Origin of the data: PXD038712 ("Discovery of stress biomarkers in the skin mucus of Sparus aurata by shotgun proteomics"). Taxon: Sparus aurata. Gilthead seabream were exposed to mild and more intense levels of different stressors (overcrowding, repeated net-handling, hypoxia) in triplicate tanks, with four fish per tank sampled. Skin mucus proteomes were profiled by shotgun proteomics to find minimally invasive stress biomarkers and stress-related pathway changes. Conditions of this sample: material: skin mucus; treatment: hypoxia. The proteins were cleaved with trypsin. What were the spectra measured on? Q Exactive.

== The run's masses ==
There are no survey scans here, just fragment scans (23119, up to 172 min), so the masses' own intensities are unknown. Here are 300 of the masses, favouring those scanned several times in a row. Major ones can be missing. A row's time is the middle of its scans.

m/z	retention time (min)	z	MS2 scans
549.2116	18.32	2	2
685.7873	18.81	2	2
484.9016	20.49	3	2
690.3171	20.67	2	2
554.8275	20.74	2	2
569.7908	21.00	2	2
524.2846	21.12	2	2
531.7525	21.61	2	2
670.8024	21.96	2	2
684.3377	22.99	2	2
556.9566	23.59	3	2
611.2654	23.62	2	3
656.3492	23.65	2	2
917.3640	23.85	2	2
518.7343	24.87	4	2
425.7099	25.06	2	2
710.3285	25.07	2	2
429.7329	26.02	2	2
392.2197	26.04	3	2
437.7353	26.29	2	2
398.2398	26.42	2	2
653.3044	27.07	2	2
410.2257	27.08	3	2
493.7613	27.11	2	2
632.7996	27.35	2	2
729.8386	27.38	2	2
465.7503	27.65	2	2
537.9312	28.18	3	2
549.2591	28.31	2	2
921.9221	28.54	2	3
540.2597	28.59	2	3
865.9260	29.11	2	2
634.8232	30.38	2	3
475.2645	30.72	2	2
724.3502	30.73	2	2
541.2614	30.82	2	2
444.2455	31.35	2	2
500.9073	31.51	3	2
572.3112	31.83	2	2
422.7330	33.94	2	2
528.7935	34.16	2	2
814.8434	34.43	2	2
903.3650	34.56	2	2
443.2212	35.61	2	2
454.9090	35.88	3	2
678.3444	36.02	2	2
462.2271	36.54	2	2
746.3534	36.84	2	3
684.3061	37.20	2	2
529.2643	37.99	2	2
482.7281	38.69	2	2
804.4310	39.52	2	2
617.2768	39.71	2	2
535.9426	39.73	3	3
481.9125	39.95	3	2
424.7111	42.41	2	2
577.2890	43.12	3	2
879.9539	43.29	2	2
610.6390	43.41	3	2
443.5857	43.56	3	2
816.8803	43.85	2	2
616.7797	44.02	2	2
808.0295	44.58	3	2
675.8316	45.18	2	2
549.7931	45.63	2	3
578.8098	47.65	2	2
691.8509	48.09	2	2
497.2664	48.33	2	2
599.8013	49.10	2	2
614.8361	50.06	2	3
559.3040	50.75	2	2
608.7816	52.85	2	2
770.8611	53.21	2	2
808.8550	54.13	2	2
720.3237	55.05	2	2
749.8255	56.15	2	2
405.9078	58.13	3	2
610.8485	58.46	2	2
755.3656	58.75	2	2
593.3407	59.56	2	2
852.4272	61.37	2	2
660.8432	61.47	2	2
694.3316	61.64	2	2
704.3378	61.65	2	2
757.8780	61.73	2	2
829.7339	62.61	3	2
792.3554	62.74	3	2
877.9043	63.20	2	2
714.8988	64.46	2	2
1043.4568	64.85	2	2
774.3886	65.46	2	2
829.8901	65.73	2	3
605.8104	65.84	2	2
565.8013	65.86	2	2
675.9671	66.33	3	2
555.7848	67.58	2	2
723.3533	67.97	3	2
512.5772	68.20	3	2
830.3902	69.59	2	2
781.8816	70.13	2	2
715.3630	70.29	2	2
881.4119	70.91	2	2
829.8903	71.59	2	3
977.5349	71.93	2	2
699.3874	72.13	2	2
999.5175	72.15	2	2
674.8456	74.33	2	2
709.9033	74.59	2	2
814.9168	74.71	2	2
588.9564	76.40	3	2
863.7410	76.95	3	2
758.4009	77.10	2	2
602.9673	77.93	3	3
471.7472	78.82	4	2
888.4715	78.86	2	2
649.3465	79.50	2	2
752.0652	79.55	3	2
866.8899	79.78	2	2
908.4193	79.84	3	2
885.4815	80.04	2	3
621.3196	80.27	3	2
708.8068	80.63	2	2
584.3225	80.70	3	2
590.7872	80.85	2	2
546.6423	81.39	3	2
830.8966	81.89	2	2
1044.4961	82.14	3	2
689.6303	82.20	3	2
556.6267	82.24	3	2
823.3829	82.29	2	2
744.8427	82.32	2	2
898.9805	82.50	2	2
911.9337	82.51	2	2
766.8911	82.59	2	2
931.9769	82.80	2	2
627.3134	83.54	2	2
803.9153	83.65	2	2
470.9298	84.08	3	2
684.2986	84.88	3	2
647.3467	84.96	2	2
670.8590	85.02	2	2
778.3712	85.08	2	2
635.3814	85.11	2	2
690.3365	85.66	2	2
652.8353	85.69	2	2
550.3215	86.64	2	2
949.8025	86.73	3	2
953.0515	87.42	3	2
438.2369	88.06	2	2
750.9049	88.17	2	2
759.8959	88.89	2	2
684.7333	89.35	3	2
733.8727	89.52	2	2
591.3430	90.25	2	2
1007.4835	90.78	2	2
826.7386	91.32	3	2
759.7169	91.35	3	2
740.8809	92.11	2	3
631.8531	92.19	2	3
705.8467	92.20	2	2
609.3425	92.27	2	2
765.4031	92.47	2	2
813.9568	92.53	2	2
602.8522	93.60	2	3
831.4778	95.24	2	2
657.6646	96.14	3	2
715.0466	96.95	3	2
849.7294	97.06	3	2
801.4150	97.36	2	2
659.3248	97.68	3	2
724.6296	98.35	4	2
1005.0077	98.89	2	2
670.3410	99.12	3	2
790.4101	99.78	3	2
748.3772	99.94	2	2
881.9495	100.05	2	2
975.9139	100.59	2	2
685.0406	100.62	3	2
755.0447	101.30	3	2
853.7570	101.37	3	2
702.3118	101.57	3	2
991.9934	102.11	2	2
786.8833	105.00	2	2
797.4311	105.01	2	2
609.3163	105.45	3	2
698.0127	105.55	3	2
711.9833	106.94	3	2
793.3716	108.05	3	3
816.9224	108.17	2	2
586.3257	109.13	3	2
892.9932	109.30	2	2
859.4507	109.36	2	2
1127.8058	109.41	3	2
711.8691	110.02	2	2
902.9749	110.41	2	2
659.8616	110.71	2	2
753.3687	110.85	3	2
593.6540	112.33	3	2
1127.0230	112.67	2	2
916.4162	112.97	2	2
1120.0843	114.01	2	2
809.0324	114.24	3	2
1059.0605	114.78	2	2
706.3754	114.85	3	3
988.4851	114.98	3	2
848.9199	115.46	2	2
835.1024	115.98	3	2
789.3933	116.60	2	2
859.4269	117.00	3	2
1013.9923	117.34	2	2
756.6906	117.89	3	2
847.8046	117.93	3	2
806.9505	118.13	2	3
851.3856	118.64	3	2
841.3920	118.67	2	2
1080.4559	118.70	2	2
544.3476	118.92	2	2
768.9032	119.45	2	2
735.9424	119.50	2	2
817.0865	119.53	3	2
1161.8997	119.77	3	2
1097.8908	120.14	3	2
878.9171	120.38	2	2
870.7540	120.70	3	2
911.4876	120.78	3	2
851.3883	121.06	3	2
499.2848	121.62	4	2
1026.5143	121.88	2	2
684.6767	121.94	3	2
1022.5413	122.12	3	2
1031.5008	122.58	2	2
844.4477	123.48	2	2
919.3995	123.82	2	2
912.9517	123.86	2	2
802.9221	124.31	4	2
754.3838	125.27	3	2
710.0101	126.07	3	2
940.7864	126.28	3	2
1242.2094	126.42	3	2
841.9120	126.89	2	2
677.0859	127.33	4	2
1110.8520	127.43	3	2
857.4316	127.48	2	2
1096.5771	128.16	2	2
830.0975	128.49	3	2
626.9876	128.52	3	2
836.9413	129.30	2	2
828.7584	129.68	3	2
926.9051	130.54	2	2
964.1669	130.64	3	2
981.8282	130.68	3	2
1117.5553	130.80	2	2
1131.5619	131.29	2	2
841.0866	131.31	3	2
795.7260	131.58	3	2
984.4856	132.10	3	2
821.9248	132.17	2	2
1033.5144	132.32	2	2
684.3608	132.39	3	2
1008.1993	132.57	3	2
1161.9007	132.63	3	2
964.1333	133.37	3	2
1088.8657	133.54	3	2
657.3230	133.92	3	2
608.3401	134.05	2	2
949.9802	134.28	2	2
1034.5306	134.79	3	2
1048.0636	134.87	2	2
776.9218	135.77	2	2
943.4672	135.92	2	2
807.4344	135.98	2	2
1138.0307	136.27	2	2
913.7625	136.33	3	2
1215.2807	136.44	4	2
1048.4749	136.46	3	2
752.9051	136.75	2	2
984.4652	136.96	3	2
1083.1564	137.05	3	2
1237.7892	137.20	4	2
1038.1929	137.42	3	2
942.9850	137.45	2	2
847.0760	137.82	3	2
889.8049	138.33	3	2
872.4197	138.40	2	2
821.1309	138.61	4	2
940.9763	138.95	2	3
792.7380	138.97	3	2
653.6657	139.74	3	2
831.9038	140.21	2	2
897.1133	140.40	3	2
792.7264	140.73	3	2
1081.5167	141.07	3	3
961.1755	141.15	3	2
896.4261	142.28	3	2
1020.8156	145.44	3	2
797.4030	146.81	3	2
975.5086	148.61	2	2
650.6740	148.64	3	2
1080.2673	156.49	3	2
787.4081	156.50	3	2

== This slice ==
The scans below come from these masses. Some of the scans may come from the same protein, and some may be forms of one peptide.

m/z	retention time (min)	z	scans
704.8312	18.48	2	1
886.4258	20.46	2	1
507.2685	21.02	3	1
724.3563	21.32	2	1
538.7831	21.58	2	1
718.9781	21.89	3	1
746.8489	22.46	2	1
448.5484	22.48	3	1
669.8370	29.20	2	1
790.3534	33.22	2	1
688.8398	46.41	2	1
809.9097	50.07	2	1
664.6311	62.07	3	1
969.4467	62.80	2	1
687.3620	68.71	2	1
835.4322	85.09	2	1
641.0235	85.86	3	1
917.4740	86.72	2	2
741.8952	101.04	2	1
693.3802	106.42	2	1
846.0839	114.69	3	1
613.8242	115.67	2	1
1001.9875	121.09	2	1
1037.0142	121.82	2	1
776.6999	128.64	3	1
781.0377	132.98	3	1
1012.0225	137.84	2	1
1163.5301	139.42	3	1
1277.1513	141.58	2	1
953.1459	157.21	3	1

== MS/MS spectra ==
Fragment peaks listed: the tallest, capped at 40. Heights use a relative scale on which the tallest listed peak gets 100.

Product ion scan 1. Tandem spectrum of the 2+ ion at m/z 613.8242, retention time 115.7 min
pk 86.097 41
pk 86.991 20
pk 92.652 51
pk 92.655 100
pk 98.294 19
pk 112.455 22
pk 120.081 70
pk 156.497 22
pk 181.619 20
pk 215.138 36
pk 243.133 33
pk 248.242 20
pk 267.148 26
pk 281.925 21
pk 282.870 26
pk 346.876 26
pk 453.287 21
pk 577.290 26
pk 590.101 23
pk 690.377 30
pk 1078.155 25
Candidates, best first:
  EIFFLTDVSR [probable]
Protein: Calpain-1 catalytic subunit-like (LOC115565931, A0A671WT99)
Fragment ions:
- y5, 577.290
- y6 +L, 690.377
- b2 +EI, 243.133
- a2, 215.138
- immonium L/I, 86.097
- immonium F, 120.081

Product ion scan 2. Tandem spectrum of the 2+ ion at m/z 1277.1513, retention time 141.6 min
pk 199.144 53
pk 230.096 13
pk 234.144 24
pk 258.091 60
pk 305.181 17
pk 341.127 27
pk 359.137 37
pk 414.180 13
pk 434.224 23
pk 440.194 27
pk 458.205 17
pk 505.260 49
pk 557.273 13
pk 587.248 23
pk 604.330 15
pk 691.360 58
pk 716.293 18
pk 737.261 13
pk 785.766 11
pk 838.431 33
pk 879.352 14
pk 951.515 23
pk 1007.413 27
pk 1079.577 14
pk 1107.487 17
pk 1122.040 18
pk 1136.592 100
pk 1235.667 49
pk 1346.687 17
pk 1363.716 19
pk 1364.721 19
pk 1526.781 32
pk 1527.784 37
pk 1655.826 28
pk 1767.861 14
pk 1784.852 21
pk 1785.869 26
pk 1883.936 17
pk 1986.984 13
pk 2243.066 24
Candidates, best first:
  VVLPC(cam)TVEEYQVGQLFSVAEASK [confident]
Protein: Phosphatidylinositol transfer protein beta isoform (LOC115582027, A0A671YA58)
Fragment ions:
- y2 +SK, 234.144
- y3 +A, 305.181
- y4 +E, 434.224
- y5 +A, 505.260
- y6 +V, 604.330
- y7 +S, 691.360
- y8 +F, 838.431
- y9 +L, 951.515
- y10 +Q, 1079.577
- y11 +G, 1136.592
- y12 +V, 1235.667
- y13 +Q, 1363.716
- y14 +Y, 1526.781
- y15 +E, 1655.826
- y16 +E, 1784.852
- y17 +V, 1883.936
- b2 +VV, 199.144
- y13-NH3, 1346.687
- int(PC(cam)-CO), 230.096
- int(PC(cam)), 258.091
- int(PC(cam)T-H2O), 341.127
- int(PC(cam)T), 359.137
- int(PC(cam)TV), 458.205
- int(PC(cam)TVE), 587.248
- int(PC(cam)TVEE), 716.293
- y13+i, 1364.721
- y14+i, 1527.784
- y16+i, 1785.869

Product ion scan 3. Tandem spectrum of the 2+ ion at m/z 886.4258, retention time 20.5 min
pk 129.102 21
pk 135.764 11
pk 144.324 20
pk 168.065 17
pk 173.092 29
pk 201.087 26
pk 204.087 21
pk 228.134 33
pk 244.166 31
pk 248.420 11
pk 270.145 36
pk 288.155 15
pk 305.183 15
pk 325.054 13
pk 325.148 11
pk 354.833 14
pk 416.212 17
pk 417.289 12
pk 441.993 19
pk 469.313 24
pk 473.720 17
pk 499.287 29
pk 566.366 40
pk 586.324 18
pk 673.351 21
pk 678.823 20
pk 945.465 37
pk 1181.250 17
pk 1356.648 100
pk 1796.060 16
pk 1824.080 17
Candidates, best first:
  TSVQPDAQSGQSSPGTPK [probable]
Protein: Microtubule-associated protein (mapt, A0A671Y9W4)
Fragment ions:
- y2 +PK, 244.166
- y5 +PGT, 499.287
- y6 +S, 586.324
- y7 +S, 673.351
- y10 +SGQ, 945.465
- y14, 1356.648
- y14^2, 678.823
- b3 +TSV, 288.155
- b4 +Q, 416.212
- y1-H2O, 129.102
- b3-H2O, 270.145
- int(VQ), 228.134

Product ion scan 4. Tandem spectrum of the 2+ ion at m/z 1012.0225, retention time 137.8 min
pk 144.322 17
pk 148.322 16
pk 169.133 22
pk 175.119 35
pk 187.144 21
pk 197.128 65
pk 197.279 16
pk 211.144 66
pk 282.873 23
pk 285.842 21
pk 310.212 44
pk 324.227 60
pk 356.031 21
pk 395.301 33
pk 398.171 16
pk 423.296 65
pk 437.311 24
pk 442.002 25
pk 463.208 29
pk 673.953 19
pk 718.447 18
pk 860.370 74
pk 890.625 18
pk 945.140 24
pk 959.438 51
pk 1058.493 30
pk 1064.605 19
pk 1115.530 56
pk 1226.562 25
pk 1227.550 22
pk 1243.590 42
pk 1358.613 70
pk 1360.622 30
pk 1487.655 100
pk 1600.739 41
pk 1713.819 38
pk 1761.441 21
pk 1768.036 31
Candidates, best first:
  VPLLLEDQGVVSYFC(cam)QR [confident]
Protein: CTP synthase (CTPS1, A0A671WKC8)
Fragment ions:
- y1 +R, 175.119
- y3 +C(cam)Q, 463.208
- y6 +SYF, 860.370
- y7 +V, 959.438
- y9 +GV, 1115.530
- y10 +Q, 1243.590
- y11 +D, 1358.613
- y12 +E, 1487.655
- y13 +L, 1600.739
- y14 +L, 1713.819
- b2 +VP, 197.128
- b3 +L, 310.212
- b4 +L, 423.296
- b10, 1064.605
- y10-NH3, 1226.562
- a2, 169.133
- a4, 395.301
- int(PL), 211.144
- int(PLL), 324.227
- int(SYF), 398.171
- int(PLLL), 437.311

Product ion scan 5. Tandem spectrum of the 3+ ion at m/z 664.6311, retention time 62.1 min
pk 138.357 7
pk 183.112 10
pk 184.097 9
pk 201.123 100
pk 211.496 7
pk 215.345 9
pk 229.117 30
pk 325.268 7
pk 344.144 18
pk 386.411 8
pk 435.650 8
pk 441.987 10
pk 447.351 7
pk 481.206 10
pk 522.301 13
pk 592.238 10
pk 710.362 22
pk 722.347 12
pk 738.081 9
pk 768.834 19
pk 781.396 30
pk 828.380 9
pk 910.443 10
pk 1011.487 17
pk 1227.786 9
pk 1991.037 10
Candidates, best first: none found

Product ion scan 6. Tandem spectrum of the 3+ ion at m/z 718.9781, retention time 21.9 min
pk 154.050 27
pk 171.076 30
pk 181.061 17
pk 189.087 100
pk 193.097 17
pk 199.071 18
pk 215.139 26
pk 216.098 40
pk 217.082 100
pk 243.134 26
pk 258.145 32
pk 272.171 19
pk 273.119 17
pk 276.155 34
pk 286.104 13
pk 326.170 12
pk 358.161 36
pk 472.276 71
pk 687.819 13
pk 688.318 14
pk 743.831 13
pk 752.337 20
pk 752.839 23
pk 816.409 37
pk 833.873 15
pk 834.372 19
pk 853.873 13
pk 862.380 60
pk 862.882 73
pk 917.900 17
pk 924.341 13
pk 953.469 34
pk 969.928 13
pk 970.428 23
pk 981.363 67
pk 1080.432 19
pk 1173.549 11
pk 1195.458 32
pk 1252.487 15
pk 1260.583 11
Candidates, best first:
  SESQGYENSGYHSQEPVEK [confident]
Protein: Calpain-1 catalytic subunit-like (LOC115565931, A0A671WT99)
Fragment ions:
- y2 +EK, 276.155
- y4 +PV, 472.276
- y7 +SQE, 816.409
- y8 +H, 953.469
- y10 +GY, 1173.549
- y11 +S, 1260.583
- y12^2 +N, 687.819
- y13^2 +E, 752.337
- y14^2 +Y, 833.873
- y15^2 +G, 862.380
- y17^2 +SQ, 969.928
- b2 +SE, 217.082
- y2-H2O, 258.145
- y13-NH3^2, 743.831
- y15-NH3^2, 853.873
- y16-NH3^2, 917.900
- b2-H2O, 199.071
- b3-H2O, 286.104
- a2, 189.087
- int(SQ), 216.098
- int(SQG), 273.119
- int(EPV), 326.170
- y12^2+i, 688.318
- y13^2+i, 752.839
- y14^2+i, 834.372
- y15^2+i, 862.882
- y17^2+i, 970.428
Probable second peptide in the scan: IEDVGSDDEEDSK [z=2] - b2 243.134, b3 358.161, y8 924.341, y9 981.363, y10 1080.432, y11 1195.458

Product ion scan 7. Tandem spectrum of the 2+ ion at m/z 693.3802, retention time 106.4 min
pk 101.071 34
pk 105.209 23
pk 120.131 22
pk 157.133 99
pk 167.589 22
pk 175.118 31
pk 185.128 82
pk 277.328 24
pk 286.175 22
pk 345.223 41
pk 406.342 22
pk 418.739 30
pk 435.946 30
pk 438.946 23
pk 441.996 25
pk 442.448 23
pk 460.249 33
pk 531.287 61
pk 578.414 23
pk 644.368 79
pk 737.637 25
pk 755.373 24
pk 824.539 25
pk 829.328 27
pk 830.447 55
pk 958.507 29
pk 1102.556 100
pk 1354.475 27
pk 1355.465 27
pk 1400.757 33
Candidates, best first:
  ALVSGQWLADAVR [confident]
Protein: Sulfurtransferase (TST, A0A671WJ80)
Fragment ions:
- y1 +R, 175.118
- y3 +AV, 345.223
- y4 +D, 460.249
- y5 +A, 531.287
- y6 +L, 644.368
- y7 +W, 830.447
- y8 +Q, 958.507
- y10 +SG, 1102.556
- b2 +AL, 185.128
- a2, 157.133
- immonium Q, 101.071

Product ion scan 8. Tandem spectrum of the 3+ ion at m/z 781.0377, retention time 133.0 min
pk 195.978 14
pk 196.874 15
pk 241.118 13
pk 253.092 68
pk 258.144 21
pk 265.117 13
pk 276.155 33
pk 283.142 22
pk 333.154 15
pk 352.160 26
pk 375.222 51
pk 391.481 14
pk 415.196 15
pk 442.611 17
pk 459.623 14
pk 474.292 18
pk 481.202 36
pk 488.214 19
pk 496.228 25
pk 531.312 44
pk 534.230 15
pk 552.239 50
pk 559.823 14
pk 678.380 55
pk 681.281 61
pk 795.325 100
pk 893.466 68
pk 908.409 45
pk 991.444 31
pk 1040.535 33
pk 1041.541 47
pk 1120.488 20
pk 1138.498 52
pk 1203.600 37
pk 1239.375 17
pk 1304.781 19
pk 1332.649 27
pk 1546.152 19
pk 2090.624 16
Candidates, best first:
  DHVEAENLTEYFSQFGVVEK [confident]
Protein: RRM domain-containing protein (A0A671Y6Y4)
Fragment ions:
- y2 +EK, 276.155
- y3 +V, 375.222
- y4 +V, 474.292
- y5 +G, 531.312
- y6 +F, 678.380
- y8 +SQ, 893.466
- y9 +F, 1040.535
- y10 +Y, 1203.600
- y11 +E, 1332.649
- b2 +DH, 253.092
- b3 +V, 352.160
- b4 +E, 481.202
- b5 +A, 552.239
- b6 +E, 681.281
- b7 +N, 795.325
- b8 +L, 908.409
- b10 +TE, 1138.498
- y2-H2O, 258.144
- b5-H2O, 534.230
- b9-H2O, 991.444
- b9-H2O^2, 496.228
- b10-H2O, 1120.488
- int(QFG), 333.154

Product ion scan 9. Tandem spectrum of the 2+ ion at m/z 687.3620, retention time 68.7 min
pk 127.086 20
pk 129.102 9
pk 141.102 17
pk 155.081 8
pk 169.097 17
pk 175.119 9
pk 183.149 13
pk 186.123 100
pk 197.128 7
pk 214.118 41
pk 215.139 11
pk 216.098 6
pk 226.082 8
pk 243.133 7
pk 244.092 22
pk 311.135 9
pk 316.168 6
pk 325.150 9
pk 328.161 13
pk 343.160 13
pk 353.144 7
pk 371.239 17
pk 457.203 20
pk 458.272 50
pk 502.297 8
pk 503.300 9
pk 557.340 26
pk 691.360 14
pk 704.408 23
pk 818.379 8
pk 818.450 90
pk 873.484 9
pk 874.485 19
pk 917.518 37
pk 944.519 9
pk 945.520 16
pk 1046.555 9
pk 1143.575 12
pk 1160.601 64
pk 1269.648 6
Candidates, best first:
  NVNEVNFVSPVR [confident]
Protein: Dipeptidyl peptidase 1 (CTSC, A0A671UTY8)
Fragment ions:
- y1 +R, 175.119
- y3 +PV, 371.239
- y4 +S, 458.272
- y5 +V, 557.340
- y6 +F, 704.408
- y7 +N, 818.450
- y8 +V, 917.518
- y9 +E, 1046.555
- y10 +N, 1160.601
- b2 +NV, 214.118
- b3 +N, 328.161
- b4 +E, 457.203
- y10-NH3, 1143.575
- b3-NH3, 311.135
- a2, 186.123
- int(PV), 197.128
- int(NE-CO), 216.098
- int(NE-H2O), 226.082
- int(NE), 244.092
- int(VNE-H2O), 325.150
- int(VNE), 343.160

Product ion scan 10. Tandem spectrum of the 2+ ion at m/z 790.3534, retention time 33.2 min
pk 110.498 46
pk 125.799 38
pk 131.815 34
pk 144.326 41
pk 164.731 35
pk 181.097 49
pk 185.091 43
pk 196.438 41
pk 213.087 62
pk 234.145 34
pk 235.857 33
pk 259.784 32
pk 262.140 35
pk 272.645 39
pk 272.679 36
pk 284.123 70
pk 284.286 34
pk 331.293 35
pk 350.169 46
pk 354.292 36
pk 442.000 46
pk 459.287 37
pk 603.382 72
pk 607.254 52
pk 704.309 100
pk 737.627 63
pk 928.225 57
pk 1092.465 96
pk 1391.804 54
Candidates, best first:
  DPASSSEVTVETDDK [probable]
Protein: Serrate, RNA effector molecule (SRRT, A0A671VFC3)
Fragment ions:
- y2 +DK, 262.140
- y5 +ETD, 607.254
- b2 +DP, 213.087
- b3 +A, 284.123
- a2, 185.091

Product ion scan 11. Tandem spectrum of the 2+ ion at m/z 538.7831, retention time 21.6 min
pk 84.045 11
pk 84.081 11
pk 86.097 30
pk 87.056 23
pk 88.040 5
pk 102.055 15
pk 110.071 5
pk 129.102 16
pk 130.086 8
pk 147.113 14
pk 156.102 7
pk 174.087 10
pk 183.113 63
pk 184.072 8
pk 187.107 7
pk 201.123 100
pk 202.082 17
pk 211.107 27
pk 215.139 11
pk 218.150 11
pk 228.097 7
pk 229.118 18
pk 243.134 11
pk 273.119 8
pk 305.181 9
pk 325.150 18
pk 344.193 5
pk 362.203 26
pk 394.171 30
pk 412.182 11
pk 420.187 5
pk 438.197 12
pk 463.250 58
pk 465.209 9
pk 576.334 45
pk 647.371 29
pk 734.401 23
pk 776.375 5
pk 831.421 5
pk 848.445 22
Candidates, best first:
  EVNSALTGSAK [confident]
Protein: E1 ubiquitin-activating enzyme (uba1, A0A671UQN0)
Fragment ions:
- y1 +K, 147.113
- y2 +A, 218.150
- y3 +S, 305.181
- y4 +G, 362.203
- y5 +T, 463.250
- y6 +L, 576.334
- y7 +A, 647.371
- y8 +S, 734.401
- y9 +N, 848.445
- b2 +EV, 229.118
- y1-H2O, 129.102
- y1-NH3, 130.086
- y4-H2O, 344.193
- y9-NH3, 831.421
- b2-H2O, 211.107
- b3-H2O, 325.150
- b4-H2O, 412.182
- a1, 102.055
- a2, 201.123
- int(NS-CO), 174.087
- int(NS-H2O), 184.072
- int(NS), 202.082
- int(LT), 215.139
- int(NSA), 273.119
- immonium E-H2O, 84.045
- immonium K-NH3, 84.081
- immonium L/I, 86.097
- immonium N, 87.056

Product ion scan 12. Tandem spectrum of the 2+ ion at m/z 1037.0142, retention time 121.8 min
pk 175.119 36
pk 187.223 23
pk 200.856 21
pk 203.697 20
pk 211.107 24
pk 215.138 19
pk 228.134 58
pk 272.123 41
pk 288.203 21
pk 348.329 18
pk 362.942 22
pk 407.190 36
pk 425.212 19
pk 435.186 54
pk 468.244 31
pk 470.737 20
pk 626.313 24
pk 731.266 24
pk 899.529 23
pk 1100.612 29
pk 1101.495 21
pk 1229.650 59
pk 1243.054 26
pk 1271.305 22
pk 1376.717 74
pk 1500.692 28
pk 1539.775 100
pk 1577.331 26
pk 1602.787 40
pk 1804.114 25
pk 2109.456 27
Candidates, best first:
  VGDYVYFENSSSNPLLIR [confident]
Protein: Metastasis associated 1 (MTA1, A0A671Z0G3)
Fragment ions:
- y1 +R, 175.119
- y2 +I, 288.203
- y8, 899.529
- y10 +NS, 1100.612
- y11 +E, 1229.650
- y12 +F, 1376.717
- y13 +Y, 1539.775
- b3 +VGD, 272.123
- b4 +Y, 435.186
- a4, 407.190

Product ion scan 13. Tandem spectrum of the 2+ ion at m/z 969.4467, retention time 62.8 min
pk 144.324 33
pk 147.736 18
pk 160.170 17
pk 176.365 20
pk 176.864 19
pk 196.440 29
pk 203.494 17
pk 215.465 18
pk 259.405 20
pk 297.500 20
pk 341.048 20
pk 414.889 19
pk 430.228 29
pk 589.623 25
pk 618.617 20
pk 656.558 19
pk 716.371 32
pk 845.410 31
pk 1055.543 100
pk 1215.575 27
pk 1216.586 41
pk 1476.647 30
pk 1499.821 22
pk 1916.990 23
Candidates, best first:
  FSVQNM(ox)C(cam)PIEGEANVAR [probable]
Protein: Aminoacyl tRNA synthetase complex interacting multifunctional protein 2 (AIMP2, A0A671XE01)
Fragment ions:
- y7, 716.371
- y8 +E, 845.410
- y10 +PI, 1055.543
- y11 +C(cam), 1215.575
- y13 +NM(ox), 1476.647
- y11+i, 1216.586

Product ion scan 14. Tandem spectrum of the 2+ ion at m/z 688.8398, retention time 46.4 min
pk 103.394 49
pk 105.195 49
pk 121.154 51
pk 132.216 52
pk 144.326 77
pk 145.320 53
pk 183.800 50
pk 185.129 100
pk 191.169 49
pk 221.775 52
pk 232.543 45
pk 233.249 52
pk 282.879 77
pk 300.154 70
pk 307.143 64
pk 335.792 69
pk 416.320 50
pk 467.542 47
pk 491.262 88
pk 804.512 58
Candidates, best first:
  LAEVAETGDALC(cam)K [possible]
Protein: N-acetyl-D-glucosamine kinase (NAGK, A0A671VNY9), if the peptide is right
Fragment ions:
- y2 +C(cam)K, 307.143
- y4 +AL, 491.262
- b2 +LA, 185.129
- int(AEV), 300.154

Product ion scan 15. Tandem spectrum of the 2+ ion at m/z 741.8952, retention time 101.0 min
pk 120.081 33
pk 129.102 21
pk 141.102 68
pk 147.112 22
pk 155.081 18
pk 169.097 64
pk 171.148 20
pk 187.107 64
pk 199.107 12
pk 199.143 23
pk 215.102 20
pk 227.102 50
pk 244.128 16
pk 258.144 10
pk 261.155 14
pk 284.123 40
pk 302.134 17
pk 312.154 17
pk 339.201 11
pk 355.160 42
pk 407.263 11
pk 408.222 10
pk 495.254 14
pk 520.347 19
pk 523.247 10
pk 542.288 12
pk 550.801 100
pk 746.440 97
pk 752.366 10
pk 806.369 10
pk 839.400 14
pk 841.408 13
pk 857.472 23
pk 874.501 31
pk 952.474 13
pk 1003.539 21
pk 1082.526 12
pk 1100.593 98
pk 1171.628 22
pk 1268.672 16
Candidates, best first:
  DVPAPEQPELFLK [confident]
Protein: Serine/threonine protein phosphatase 2A regulatory subunit (PPP2R5E, A0A671WVX3)
Fragment ions:
- y1 +K, 147.112
- y3 +FL, 407.263
- y4 +L, 520.347
- y6 +PE, 746.440
- y7 +Q, 874.501
- y8 +E, 1003.539
- y9 +P, 1100.593
- y9^2, 550.801
- y10 +A, 1171.628
- y11 +P, 1268.672
- b2 +DV, 215.102
- b3 +P, 312.154
- y1-H2O, 129.102
- y7-NH3, 857.472
- y9-NH3^2, 542.288
- a2, 187.107
- int(PA-CO), 141.102
- int(PA), 169.097
- int(PE-CO), 199.107
- int(PE), 227.102
- int(PEQ), 355.160
- int(PAPEQ), 523.247
- immonium F, 120.081

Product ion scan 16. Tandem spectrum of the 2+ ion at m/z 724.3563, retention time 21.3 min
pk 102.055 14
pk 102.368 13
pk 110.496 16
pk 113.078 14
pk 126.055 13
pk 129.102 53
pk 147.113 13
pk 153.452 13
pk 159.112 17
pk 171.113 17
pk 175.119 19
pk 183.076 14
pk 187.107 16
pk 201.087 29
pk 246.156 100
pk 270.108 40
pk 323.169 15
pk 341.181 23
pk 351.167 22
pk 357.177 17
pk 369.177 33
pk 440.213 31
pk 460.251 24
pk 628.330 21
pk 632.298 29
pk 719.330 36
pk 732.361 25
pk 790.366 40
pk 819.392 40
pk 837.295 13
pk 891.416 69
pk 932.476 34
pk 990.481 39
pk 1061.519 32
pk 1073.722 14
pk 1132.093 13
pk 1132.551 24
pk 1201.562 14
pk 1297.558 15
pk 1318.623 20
Candidates, best first:
  EASVAVTASGDNQAK [confident]
Protein: Angio-associated migratory cell protein (AAMP, A0A671X377)
Fragment ions:
- y1 +K, 147.113
- y4 +NQA, 460.251
- y6 +GD, 632.298
- y7 +S, 719.330
- y8 +A, 790.366
- y9 +T, 891.416
- y10 +V, 990.481
- y11 +A, 1061.519
- b2 +EA, 201.087
- y1-H2O, 129.102
- y7-H2O^2, 351.167
- b2-H2O, 183.076
- b3-H2O, 270.108
- b4-H2O, 369.177
- b5-H2O, 440.213
- a1, 102.055
- int(SV-CO), 159.112
- int(VA), 171.113
- int(SV), 187.107
Probable second peptide in the scan: KGEAELSSGVQDAR [z=2] - y1 175.119, y2 246.156, b6 628.330, y7 732.361, y8 819.392, y9 932.476, y11 1132.551, b12 1201.562, y13 1318.623

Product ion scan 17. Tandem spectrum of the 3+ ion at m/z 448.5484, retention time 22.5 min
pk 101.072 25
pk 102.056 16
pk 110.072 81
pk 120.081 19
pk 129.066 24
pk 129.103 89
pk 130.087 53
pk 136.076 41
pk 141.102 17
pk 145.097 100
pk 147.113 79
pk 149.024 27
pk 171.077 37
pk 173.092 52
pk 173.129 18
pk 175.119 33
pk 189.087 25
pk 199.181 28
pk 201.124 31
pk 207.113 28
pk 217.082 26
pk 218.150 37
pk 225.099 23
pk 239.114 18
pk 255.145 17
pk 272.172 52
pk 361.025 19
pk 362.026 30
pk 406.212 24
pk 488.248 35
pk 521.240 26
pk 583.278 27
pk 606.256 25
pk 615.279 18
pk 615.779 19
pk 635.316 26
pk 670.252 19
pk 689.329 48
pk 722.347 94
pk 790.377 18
Candidates, best first:
  TDLSHTPAN(deam)GMAK [confident]
Protein: E1 ubiquitin-activating enzyme (uba1, A0A671UQN0)
Fragment ions:
- y1 +K, 147.113
- y2 +A, 218.150
- y4 +GM, 406.212
- y5 +N(deam), 521.240
- y7 +PA, 689.329
- y8 +T, 790.377
- b2 +TD, 217.082
- y1-H2O, 129.103
- y1-NH3, 130.087
- y2-NH3, 201.124
- a2, 189.087
- immonium H, 110.072

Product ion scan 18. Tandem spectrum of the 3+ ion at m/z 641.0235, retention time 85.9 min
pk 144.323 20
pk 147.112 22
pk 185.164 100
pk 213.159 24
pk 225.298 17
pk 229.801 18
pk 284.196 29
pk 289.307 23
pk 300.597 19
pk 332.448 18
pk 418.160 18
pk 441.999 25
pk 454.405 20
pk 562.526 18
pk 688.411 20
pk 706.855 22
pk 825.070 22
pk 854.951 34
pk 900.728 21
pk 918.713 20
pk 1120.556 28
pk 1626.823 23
Candidates, best first:
  LVALIGPHVSEAC(cam)QSVLK [possible]
Protein: glycogenin glucosyltransferase (GYG1, A0A671XNK9), if the peptide is right
Fragment ions:
- y1 +K, 147.112
- y10, 1120.556
- y16^2, 854.951
- b2 +LV, 213.159
- b3 +A, 284.196
- a2, 185.164

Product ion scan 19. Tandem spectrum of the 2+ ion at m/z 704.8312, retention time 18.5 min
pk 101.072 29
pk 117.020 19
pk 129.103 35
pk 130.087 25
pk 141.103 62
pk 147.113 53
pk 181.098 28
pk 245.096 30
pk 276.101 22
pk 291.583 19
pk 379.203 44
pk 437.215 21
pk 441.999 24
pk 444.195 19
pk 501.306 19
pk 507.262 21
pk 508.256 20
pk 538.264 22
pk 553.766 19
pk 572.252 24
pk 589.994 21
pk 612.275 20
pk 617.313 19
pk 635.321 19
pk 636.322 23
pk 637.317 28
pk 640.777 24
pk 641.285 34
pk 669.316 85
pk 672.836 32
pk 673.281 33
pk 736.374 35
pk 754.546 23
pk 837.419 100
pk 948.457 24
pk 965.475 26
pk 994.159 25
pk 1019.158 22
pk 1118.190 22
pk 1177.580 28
Candidates, best first:
  APM(ox)QQTTQQTMK [confident]
Protein: Plectin b (LOC115567390, A0A671WL22)
Fragment ions:
- y1 +K, 147.113
- y3 +TM, 379.203
- y4 +Q, 507.262
- y5 +Q, 635.321
- y6 +T, 736.374
- y7 +T, 837.419
- y8 +Q, 965.475
- y11^2 +PM(ox)Q, 669.316
- b4, 444.195
- b5 +Q, 572.252
- y1-H2O, 129.103
- y1-NH3, 130.087
- y5-H2O, 617.313
- y8-NH3, 948.457
- y9-H2O^2, 538.264
- y10-NH3^2, 612.275
- y11-CH4SO^2, 637.317
- b5-CH4SO, 508.256
- a2, 141.103
- precursor-CH4SO^2, 672.836
- int(PM(ox)), 245.096
- int(M(ox)Q), 276.101
- immonium Q, 101.072

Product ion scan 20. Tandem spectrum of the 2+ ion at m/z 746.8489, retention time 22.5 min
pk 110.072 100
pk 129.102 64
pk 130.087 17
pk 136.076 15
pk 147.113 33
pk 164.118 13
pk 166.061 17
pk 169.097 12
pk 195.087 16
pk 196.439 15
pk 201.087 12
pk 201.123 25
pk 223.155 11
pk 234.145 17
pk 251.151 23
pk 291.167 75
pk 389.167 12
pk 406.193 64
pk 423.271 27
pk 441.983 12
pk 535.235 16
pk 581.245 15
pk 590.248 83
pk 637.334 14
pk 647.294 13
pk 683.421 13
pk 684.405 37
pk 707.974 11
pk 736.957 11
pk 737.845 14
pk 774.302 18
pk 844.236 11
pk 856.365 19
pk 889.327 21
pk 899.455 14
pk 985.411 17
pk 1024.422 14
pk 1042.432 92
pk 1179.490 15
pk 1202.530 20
Candidates, best first:
  VTIHGEYSAEN(deam)GSK [confident]
Protein: Calpain-1 catalytic subunit-like (LOC115565931, A0A671WT99)
Fragment ions:
- y1 +K, 147.113
- y2 +S, 234.145
- y3 +G, 291.167
- y4 +N(deam), 406.193
- y5 +E, 535.235
- y8 +YSA, 856.365
- y9 +E, 985.411
- y10 +G, 1042.432
- y11 +H, 1179.490
- y11^2, 590.248
- b2 +VT, 201.123
- b6, 637.334
- b11, 1202.530
- y1-H2O, 129.102
- y1-NH3, 130.087
- y4-NH3, 389.167
- y10-H2O, 1024.422
- y11-H2O^2, 581.245
- precursor-H2O^2, 737.845
- int(HG), 195.087
- int(AE), 201.087
- int(IH-CO), 223.155
- int(IH), 251.151
- immonium H, 110.072
- immonium Y, 136.076

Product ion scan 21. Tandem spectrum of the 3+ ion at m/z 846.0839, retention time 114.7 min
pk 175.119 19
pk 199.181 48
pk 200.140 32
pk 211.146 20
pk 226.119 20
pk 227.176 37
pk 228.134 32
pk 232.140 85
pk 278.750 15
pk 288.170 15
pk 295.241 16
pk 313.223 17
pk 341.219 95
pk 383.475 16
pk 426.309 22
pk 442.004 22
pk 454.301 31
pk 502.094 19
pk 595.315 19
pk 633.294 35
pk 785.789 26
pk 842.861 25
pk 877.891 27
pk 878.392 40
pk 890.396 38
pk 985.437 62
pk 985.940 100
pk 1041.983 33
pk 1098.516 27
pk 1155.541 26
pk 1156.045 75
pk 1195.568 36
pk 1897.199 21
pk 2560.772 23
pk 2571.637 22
Candidates, best first:
  LLNLLSQAQTASGPMVEQASQDGR with a sodium ion in place of a proton (+21.982 Da) (unlocalised) [possible]
Protein: Apolipoprotein A-II (apoa2, A0A671WM58), if the peptide is right
Fragment ions:
- y1 +R, 175.119
- y2 +G, 232.140
- y6, 633.294
- y17^2, 877.891
- y19^2 +SQ, 985.437
- y20^2 +L, 1041.983
- y21^2 +L, 1098.516
- y22^2 +N, 1155.541
- b2 +LL, 227.176
- b3 +N, 341.219
- b4 +L, 454.301
- a2, 199.181
- a3, 313.223
- a4, 426.309
- int(LN-CO), 200.140
- int(LN), 228.134
- y17^2+i, 878.392
- y19^2+i, 985.940

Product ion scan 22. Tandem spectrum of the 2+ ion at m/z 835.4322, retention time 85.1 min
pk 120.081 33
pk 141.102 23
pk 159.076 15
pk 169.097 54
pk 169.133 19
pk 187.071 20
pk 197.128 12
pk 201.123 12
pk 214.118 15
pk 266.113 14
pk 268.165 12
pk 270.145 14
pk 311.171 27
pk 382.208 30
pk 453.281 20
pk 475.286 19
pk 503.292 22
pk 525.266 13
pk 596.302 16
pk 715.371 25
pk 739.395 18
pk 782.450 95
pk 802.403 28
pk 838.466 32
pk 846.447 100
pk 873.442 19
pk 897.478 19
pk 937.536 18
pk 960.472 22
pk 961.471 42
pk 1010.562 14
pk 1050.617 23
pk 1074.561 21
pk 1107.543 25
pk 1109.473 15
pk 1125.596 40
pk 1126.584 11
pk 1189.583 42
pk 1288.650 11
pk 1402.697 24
Candidates, best first: no reliable match

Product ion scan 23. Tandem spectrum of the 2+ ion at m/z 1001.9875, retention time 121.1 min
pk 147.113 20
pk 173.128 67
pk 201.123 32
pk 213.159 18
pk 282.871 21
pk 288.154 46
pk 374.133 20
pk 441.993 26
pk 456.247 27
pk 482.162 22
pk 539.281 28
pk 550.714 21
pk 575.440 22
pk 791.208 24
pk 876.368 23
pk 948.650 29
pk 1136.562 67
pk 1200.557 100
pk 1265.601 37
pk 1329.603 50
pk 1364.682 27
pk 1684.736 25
Candidates, best first:
  SISSSLVEPEFVM(ox)TDFAK [probable]
Protein: E1 ubiquitin-activating enzyme (uba1, A0A671UQN0)
Fragment ions:
- y1 +K, 147.113
- y10, 1200.557
- y11 +E, 1329.603
- b2 +SI, 201.123
- b3 +S, 288.154
- y10-CH4SO, 1136.562
- y11-CH4SO, 1265.601
- a2, 173.128
- int(LV), 213.159

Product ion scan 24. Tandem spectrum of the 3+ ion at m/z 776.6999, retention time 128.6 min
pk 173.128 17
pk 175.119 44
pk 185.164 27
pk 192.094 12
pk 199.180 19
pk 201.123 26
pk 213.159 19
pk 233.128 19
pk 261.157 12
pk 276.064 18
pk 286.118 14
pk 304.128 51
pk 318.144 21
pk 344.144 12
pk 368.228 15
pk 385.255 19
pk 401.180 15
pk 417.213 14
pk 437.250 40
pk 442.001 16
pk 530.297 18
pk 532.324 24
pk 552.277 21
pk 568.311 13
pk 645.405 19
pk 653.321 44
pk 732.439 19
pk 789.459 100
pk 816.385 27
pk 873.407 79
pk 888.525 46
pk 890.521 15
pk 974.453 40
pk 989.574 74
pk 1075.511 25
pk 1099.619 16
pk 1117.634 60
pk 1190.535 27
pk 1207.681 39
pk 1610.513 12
Candidates, best first:
  VLGPYTFSIC(cam)DTTGYTDYVR [confident]
Protein: E1 ubiquitin-activating enzyme (uba1, A0A671UQN0)
Fragment ions:
- y1 +R, 175.119
- y3 +YV, 437.250
- y4 +D, 552.277
- y5 +T, 653.321
- y6 +Y, 816.385
- y7 +G, 873.407
- y8 +T, 974.453
- y9 +T, 1075.511
- y10 +D, 1190.535
- b2 +VL, 213.159
- b5 +GPY, 530.297
- a2, 185.164
- int(GPY), 318.144

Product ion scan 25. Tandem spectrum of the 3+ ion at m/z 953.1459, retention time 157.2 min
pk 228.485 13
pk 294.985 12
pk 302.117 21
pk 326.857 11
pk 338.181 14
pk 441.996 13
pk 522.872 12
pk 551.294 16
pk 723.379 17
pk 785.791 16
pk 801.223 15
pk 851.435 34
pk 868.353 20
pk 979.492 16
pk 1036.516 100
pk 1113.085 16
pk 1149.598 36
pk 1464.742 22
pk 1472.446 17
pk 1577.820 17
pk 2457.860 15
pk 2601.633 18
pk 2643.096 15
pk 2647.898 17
Candidates, best first:
  (ac)-MQSTTNYLWLISDLLGQGATANVYR [probable]
Protein: Serine/threonine-protein kinase TBK1 (TBK1, A0A671WL41)
Fragment ions:
- y2 +YR, 338.181
- y4 +NV, 551.294
- y6 +TA, 723.379
- y8 +GA, 851.435
- y9 +Q, 979.492
- y10 +G, 1036.516
- y11 +L, 1149.598
- y14 +SDL, 1464.742
- y15 +I, 1577.820
- b2 +(ac)-MQ, 302.117
- b7, 868.353

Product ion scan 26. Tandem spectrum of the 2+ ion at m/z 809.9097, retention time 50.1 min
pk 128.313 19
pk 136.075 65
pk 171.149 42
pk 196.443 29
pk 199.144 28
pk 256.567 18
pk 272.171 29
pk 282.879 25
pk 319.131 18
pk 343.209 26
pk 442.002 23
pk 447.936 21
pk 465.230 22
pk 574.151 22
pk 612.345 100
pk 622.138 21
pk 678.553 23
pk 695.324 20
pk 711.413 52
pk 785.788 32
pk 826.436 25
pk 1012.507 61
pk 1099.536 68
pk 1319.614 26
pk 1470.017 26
Candidates, best first:
  VVTGYSGEDVPTAAPR [confident]
Protein: Neural cell adhesion molecule L1-like protein (LOC115585484, A0A671VY04)
Fragment ions:
- y2 +PR, 272.171
- y3 +A, 343.209
- y6 +PTA, 612.345
- y7 +V, 711.413
- y8 +D, 826.436
- y10 +GE, 1012.507
- y11 +S, 1099.536
- y13 +GY, 1319.614
- b2 +VV, 199.144
- a2, 171.149
- immonium Y, 136.075

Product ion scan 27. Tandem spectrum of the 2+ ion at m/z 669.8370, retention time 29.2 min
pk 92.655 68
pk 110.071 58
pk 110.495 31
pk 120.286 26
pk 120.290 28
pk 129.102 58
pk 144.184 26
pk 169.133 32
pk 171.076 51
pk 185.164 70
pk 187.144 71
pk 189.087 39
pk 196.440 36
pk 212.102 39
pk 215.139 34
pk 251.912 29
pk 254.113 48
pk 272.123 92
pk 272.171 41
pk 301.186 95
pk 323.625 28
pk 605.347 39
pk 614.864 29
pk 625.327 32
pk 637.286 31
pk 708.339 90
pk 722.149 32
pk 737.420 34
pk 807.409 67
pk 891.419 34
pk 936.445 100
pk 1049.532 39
Candidates, best first:
  TSTIEVTTETEK [probable]
Protein: Supervillin d (svild, A0A671UP99)
Fragment ions:
- y6, 708.339
- y7 +V, 807.409
- y8 +E, 936.445
- y9 +I, 1049.532
- b2 +TS, 189.087
- y1-H2O, 129.102
- b2-H2O, 171.076
- b3-H2O, 272.123

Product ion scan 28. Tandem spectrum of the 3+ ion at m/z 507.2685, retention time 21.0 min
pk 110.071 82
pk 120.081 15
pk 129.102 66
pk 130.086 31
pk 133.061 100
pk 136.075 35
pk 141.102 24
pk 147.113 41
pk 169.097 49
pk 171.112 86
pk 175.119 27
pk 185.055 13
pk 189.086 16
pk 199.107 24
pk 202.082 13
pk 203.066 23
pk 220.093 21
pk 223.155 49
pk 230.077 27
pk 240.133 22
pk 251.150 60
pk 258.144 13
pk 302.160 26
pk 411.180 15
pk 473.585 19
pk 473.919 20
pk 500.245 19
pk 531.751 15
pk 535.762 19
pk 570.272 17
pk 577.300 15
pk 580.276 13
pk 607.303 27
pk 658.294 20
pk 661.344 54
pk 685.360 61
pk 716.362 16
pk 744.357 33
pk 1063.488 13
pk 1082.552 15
Candidates, best first:
  TPPAAPDRNPENIK [probable]
Protein: Neural cell adhesion molecule L1-like protein (LOC115585484, A0A671VY04)
Fragment ions:
- y1 +K, 147.113
- y9, 1082.552
- y10^2 +A, 577.300
- y12^2 +PA, 661.344
- y13^3 +P, 473.585
- b2 +TP, 199.107
- y1-H2O, 129.102
- y1-NH3, 130.086
- a2, 171.112
- int(PAA), 240.133
- y13^3+i, 473.919

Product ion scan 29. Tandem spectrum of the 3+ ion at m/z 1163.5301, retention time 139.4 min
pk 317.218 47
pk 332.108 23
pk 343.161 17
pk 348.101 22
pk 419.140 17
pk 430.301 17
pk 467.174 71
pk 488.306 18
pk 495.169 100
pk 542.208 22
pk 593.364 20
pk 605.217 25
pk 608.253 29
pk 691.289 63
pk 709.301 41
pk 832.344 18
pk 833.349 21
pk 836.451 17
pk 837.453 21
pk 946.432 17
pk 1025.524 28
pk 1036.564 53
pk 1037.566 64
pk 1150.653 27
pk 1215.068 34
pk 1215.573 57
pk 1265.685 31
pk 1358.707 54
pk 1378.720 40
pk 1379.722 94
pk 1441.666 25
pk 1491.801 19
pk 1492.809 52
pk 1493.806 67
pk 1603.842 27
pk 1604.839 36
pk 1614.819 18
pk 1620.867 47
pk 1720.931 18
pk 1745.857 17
Candidates, best first:
  C(pyrocam)FGFITYSTPEEADAAMAANPHVVEGHDVELK [possible]
Protein: RRM domain-containing protein (A0A671Y6Y4), if the peptide is right
Fragment ions:
- y4, 488.306
- y9, 1025.524
- y12 +PHV, 1358.707
- y15 +AAN, 1614.819
- y16 +M, 1745.857
- y23^2, 1215.068
- b3 +C(pyrocam)FG, 348.101
- b4 +F, 495.169
- b5 +I, 608.253
- b6 +T, 709.301
- b6-H2O, 691.289
- a4, 467.174
- int(PEEAD), 542.208
- y23^2+i, 1215.573

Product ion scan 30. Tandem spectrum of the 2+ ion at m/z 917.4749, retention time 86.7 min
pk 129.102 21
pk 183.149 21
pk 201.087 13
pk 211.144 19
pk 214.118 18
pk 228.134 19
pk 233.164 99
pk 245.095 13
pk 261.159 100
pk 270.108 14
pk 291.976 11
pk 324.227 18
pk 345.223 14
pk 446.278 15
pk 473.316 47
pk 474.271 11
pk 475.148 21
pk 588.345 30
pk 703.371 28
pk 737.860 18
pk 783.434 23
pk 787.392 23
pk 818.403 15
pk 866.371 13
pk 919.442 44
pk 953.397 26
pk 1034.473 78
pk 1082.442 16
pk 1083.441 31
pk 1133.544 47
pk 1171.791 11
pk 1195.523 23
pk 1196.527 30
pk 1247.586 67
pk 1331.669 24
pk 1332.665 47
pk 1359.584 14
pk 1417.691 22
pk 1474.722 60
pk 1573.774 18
Candidates, best first:
  LFVGGLNVDTDDDGLRK [confident]
Protein: Heterogeneous nuclear ribonucleoprotein A0 (HNRNPA0, A0A671YDI5)
Fragment ions:
- y4, 473.316
- y5 +D, 588.345
- y6 +D, 703.371
- y7 +D, 818.403
- y8 +T, 919.442
- y9 +D, 1034.473
- y10 +V, 1133.544
- y11 +N, 1247.586
- y13 +GL, 1417.691
- y14 +G, 1474.722
- y14^2, 737.860
- y15 +V, 1573.774
- y15^2, 787.392
- b2 +LF, 261.159
- b5 +VGG, 474.271
- y1-H2O, 129.102
- b8-NH3, 783.434
- a2, 233.164
- a5, 446.278
- int(NV), 214.118
- int(LN), 228.134

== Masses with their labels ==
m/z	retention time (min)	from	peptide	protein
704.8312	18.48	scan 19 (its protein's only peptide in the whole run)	APM(ox)QQTTQQTMK	Plectin b (A0A671WL22) (rests on one peptide)
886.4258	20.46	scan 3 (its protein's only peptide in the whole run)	TSVQPDAQSGQSSPGTPK	mapt (rests on one peptide)
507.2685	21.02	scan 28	TPPAAPDRNPENIK	Neural cell adhesion molecule L1-like protein (A0A671VY04)
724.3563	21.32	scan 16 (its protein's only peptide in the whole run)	EASVAVTASGDNQAK	AAMP (rests on one peptide)
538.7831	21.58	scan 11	EVNSALTGSAK	uba1
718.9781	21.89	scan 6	SESQGYENSGYHSQEPVEK	Calpain-1 catalytic subunit-like (A0A671WT99)
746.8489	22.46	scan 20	VTIHGEYSAEN(deam)GSK	Calpain-1 catalytic subunit-like (A0A671WT99)
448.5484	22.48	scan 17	TDLSHTPAN(deam)GMAK	uba1
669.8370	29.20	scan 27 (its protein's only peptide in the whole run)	TSTIEVTTETEK	svild (rests on one peptide)
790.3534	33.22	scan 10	DPASSSEVTVETDDK	SRRT
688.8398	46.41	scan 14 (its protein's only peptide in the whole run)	LAEVAETGDALC(cam)K (uncertain)	NAGK, if the peptide is right (rests on one peptide)
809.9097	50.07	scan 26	VVTGYSGEDVPTAAPR	Neural cell adhesion molecule L1-like protein (A0A671VY04)
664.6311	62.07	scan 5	not assigned	-
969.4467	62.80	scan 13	FSVQNM(ox)C(cam)PIEGEANVAR	AIMP2
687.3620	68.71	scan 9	NVNEVNFVSPVR	CTSC
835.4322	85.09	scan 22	not assigned	-
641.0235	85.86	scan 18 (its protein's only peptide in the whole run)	LVALIGPHVSEAC(cam)QSVLK (uncertain)	GYG1, if the peptide is right (rests on one peptide)
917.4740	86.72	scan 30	LFVGGLNVDTDDDGLRK	HNRNPA0
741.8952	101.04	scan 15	DVPAPEQPELFLK	PPP2R5E
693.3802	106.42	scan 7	ALVSGQWLADAVR	TST
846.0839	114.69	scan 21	LLNLLSQAQTASGPMVEQASQDGR + a sodium ion in place of a proton (+21.982 Da) (site open) (only a guess)	apoa2, if the peptide is right
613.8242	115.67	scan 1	EIFFLTDVSR	Calpain-1 catalytic subunit-like (A0A671WT99)
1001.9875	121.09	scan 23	SISSSLVEPEFVM(ox)TDFAK	uba1
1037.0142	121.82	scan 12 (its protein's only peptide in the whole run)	VGDYVYFENSSSNPLLIR	MTA1 (rests on one peptide)
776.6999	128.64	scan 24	VLGPYTFSIC(cam)DTTGYTDYVR	uba1
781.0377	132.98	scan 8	DHVEAENLTEYFSQFGVVEK	RRM domain-containing protein (A0A671Y6Y4)
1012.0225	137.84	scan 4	VPLLLEDQGVVSYFC(cam)QR	CTPS1
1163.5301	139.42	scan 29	C(pyrocam)FGFITYSTPEEADAAMAANPHVVEGHDVELK (only a guess)	RRM domain-containing protein (A0A671Y6Y4), if the peptide is right
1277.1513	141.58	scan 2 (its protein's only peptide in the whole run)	VVLPC(cam)TVEEYQVGQLFSVAEASK	Phosphatidylinositol transfer protein beta isoform (A0A671YA58) (rests on one peptide)
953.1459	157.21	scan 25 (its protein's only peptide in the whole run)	(ac)-MQSTTNYLWLISDLLGQGATANVYR	TBK1 (rests on one peptide)

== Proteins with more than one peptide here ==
- Scans 1, 6 and 20: 3 peptides of Calpain-1 catalytic subunit-like (LOC115565931, A0A671WT99). These scans cover residues 388-401, 499-517 and 604-613 of its 694 residues.
- Scans 11, 17, 23 and 24: 4 peptides of E1 ubiquitin-activating enzyme (uba1, A0A671UQN0). These scans cover residues 64-76, 302-321, 338-355 and 397-407 of its 1090 residues.
- Scans 26 and 28: 2 peptides of Neural cell adhesion molecule L1-like protein (LOC115585484, A0A671VY04). These scans cover residues 711-724 and 804-819 of its 1286 residues.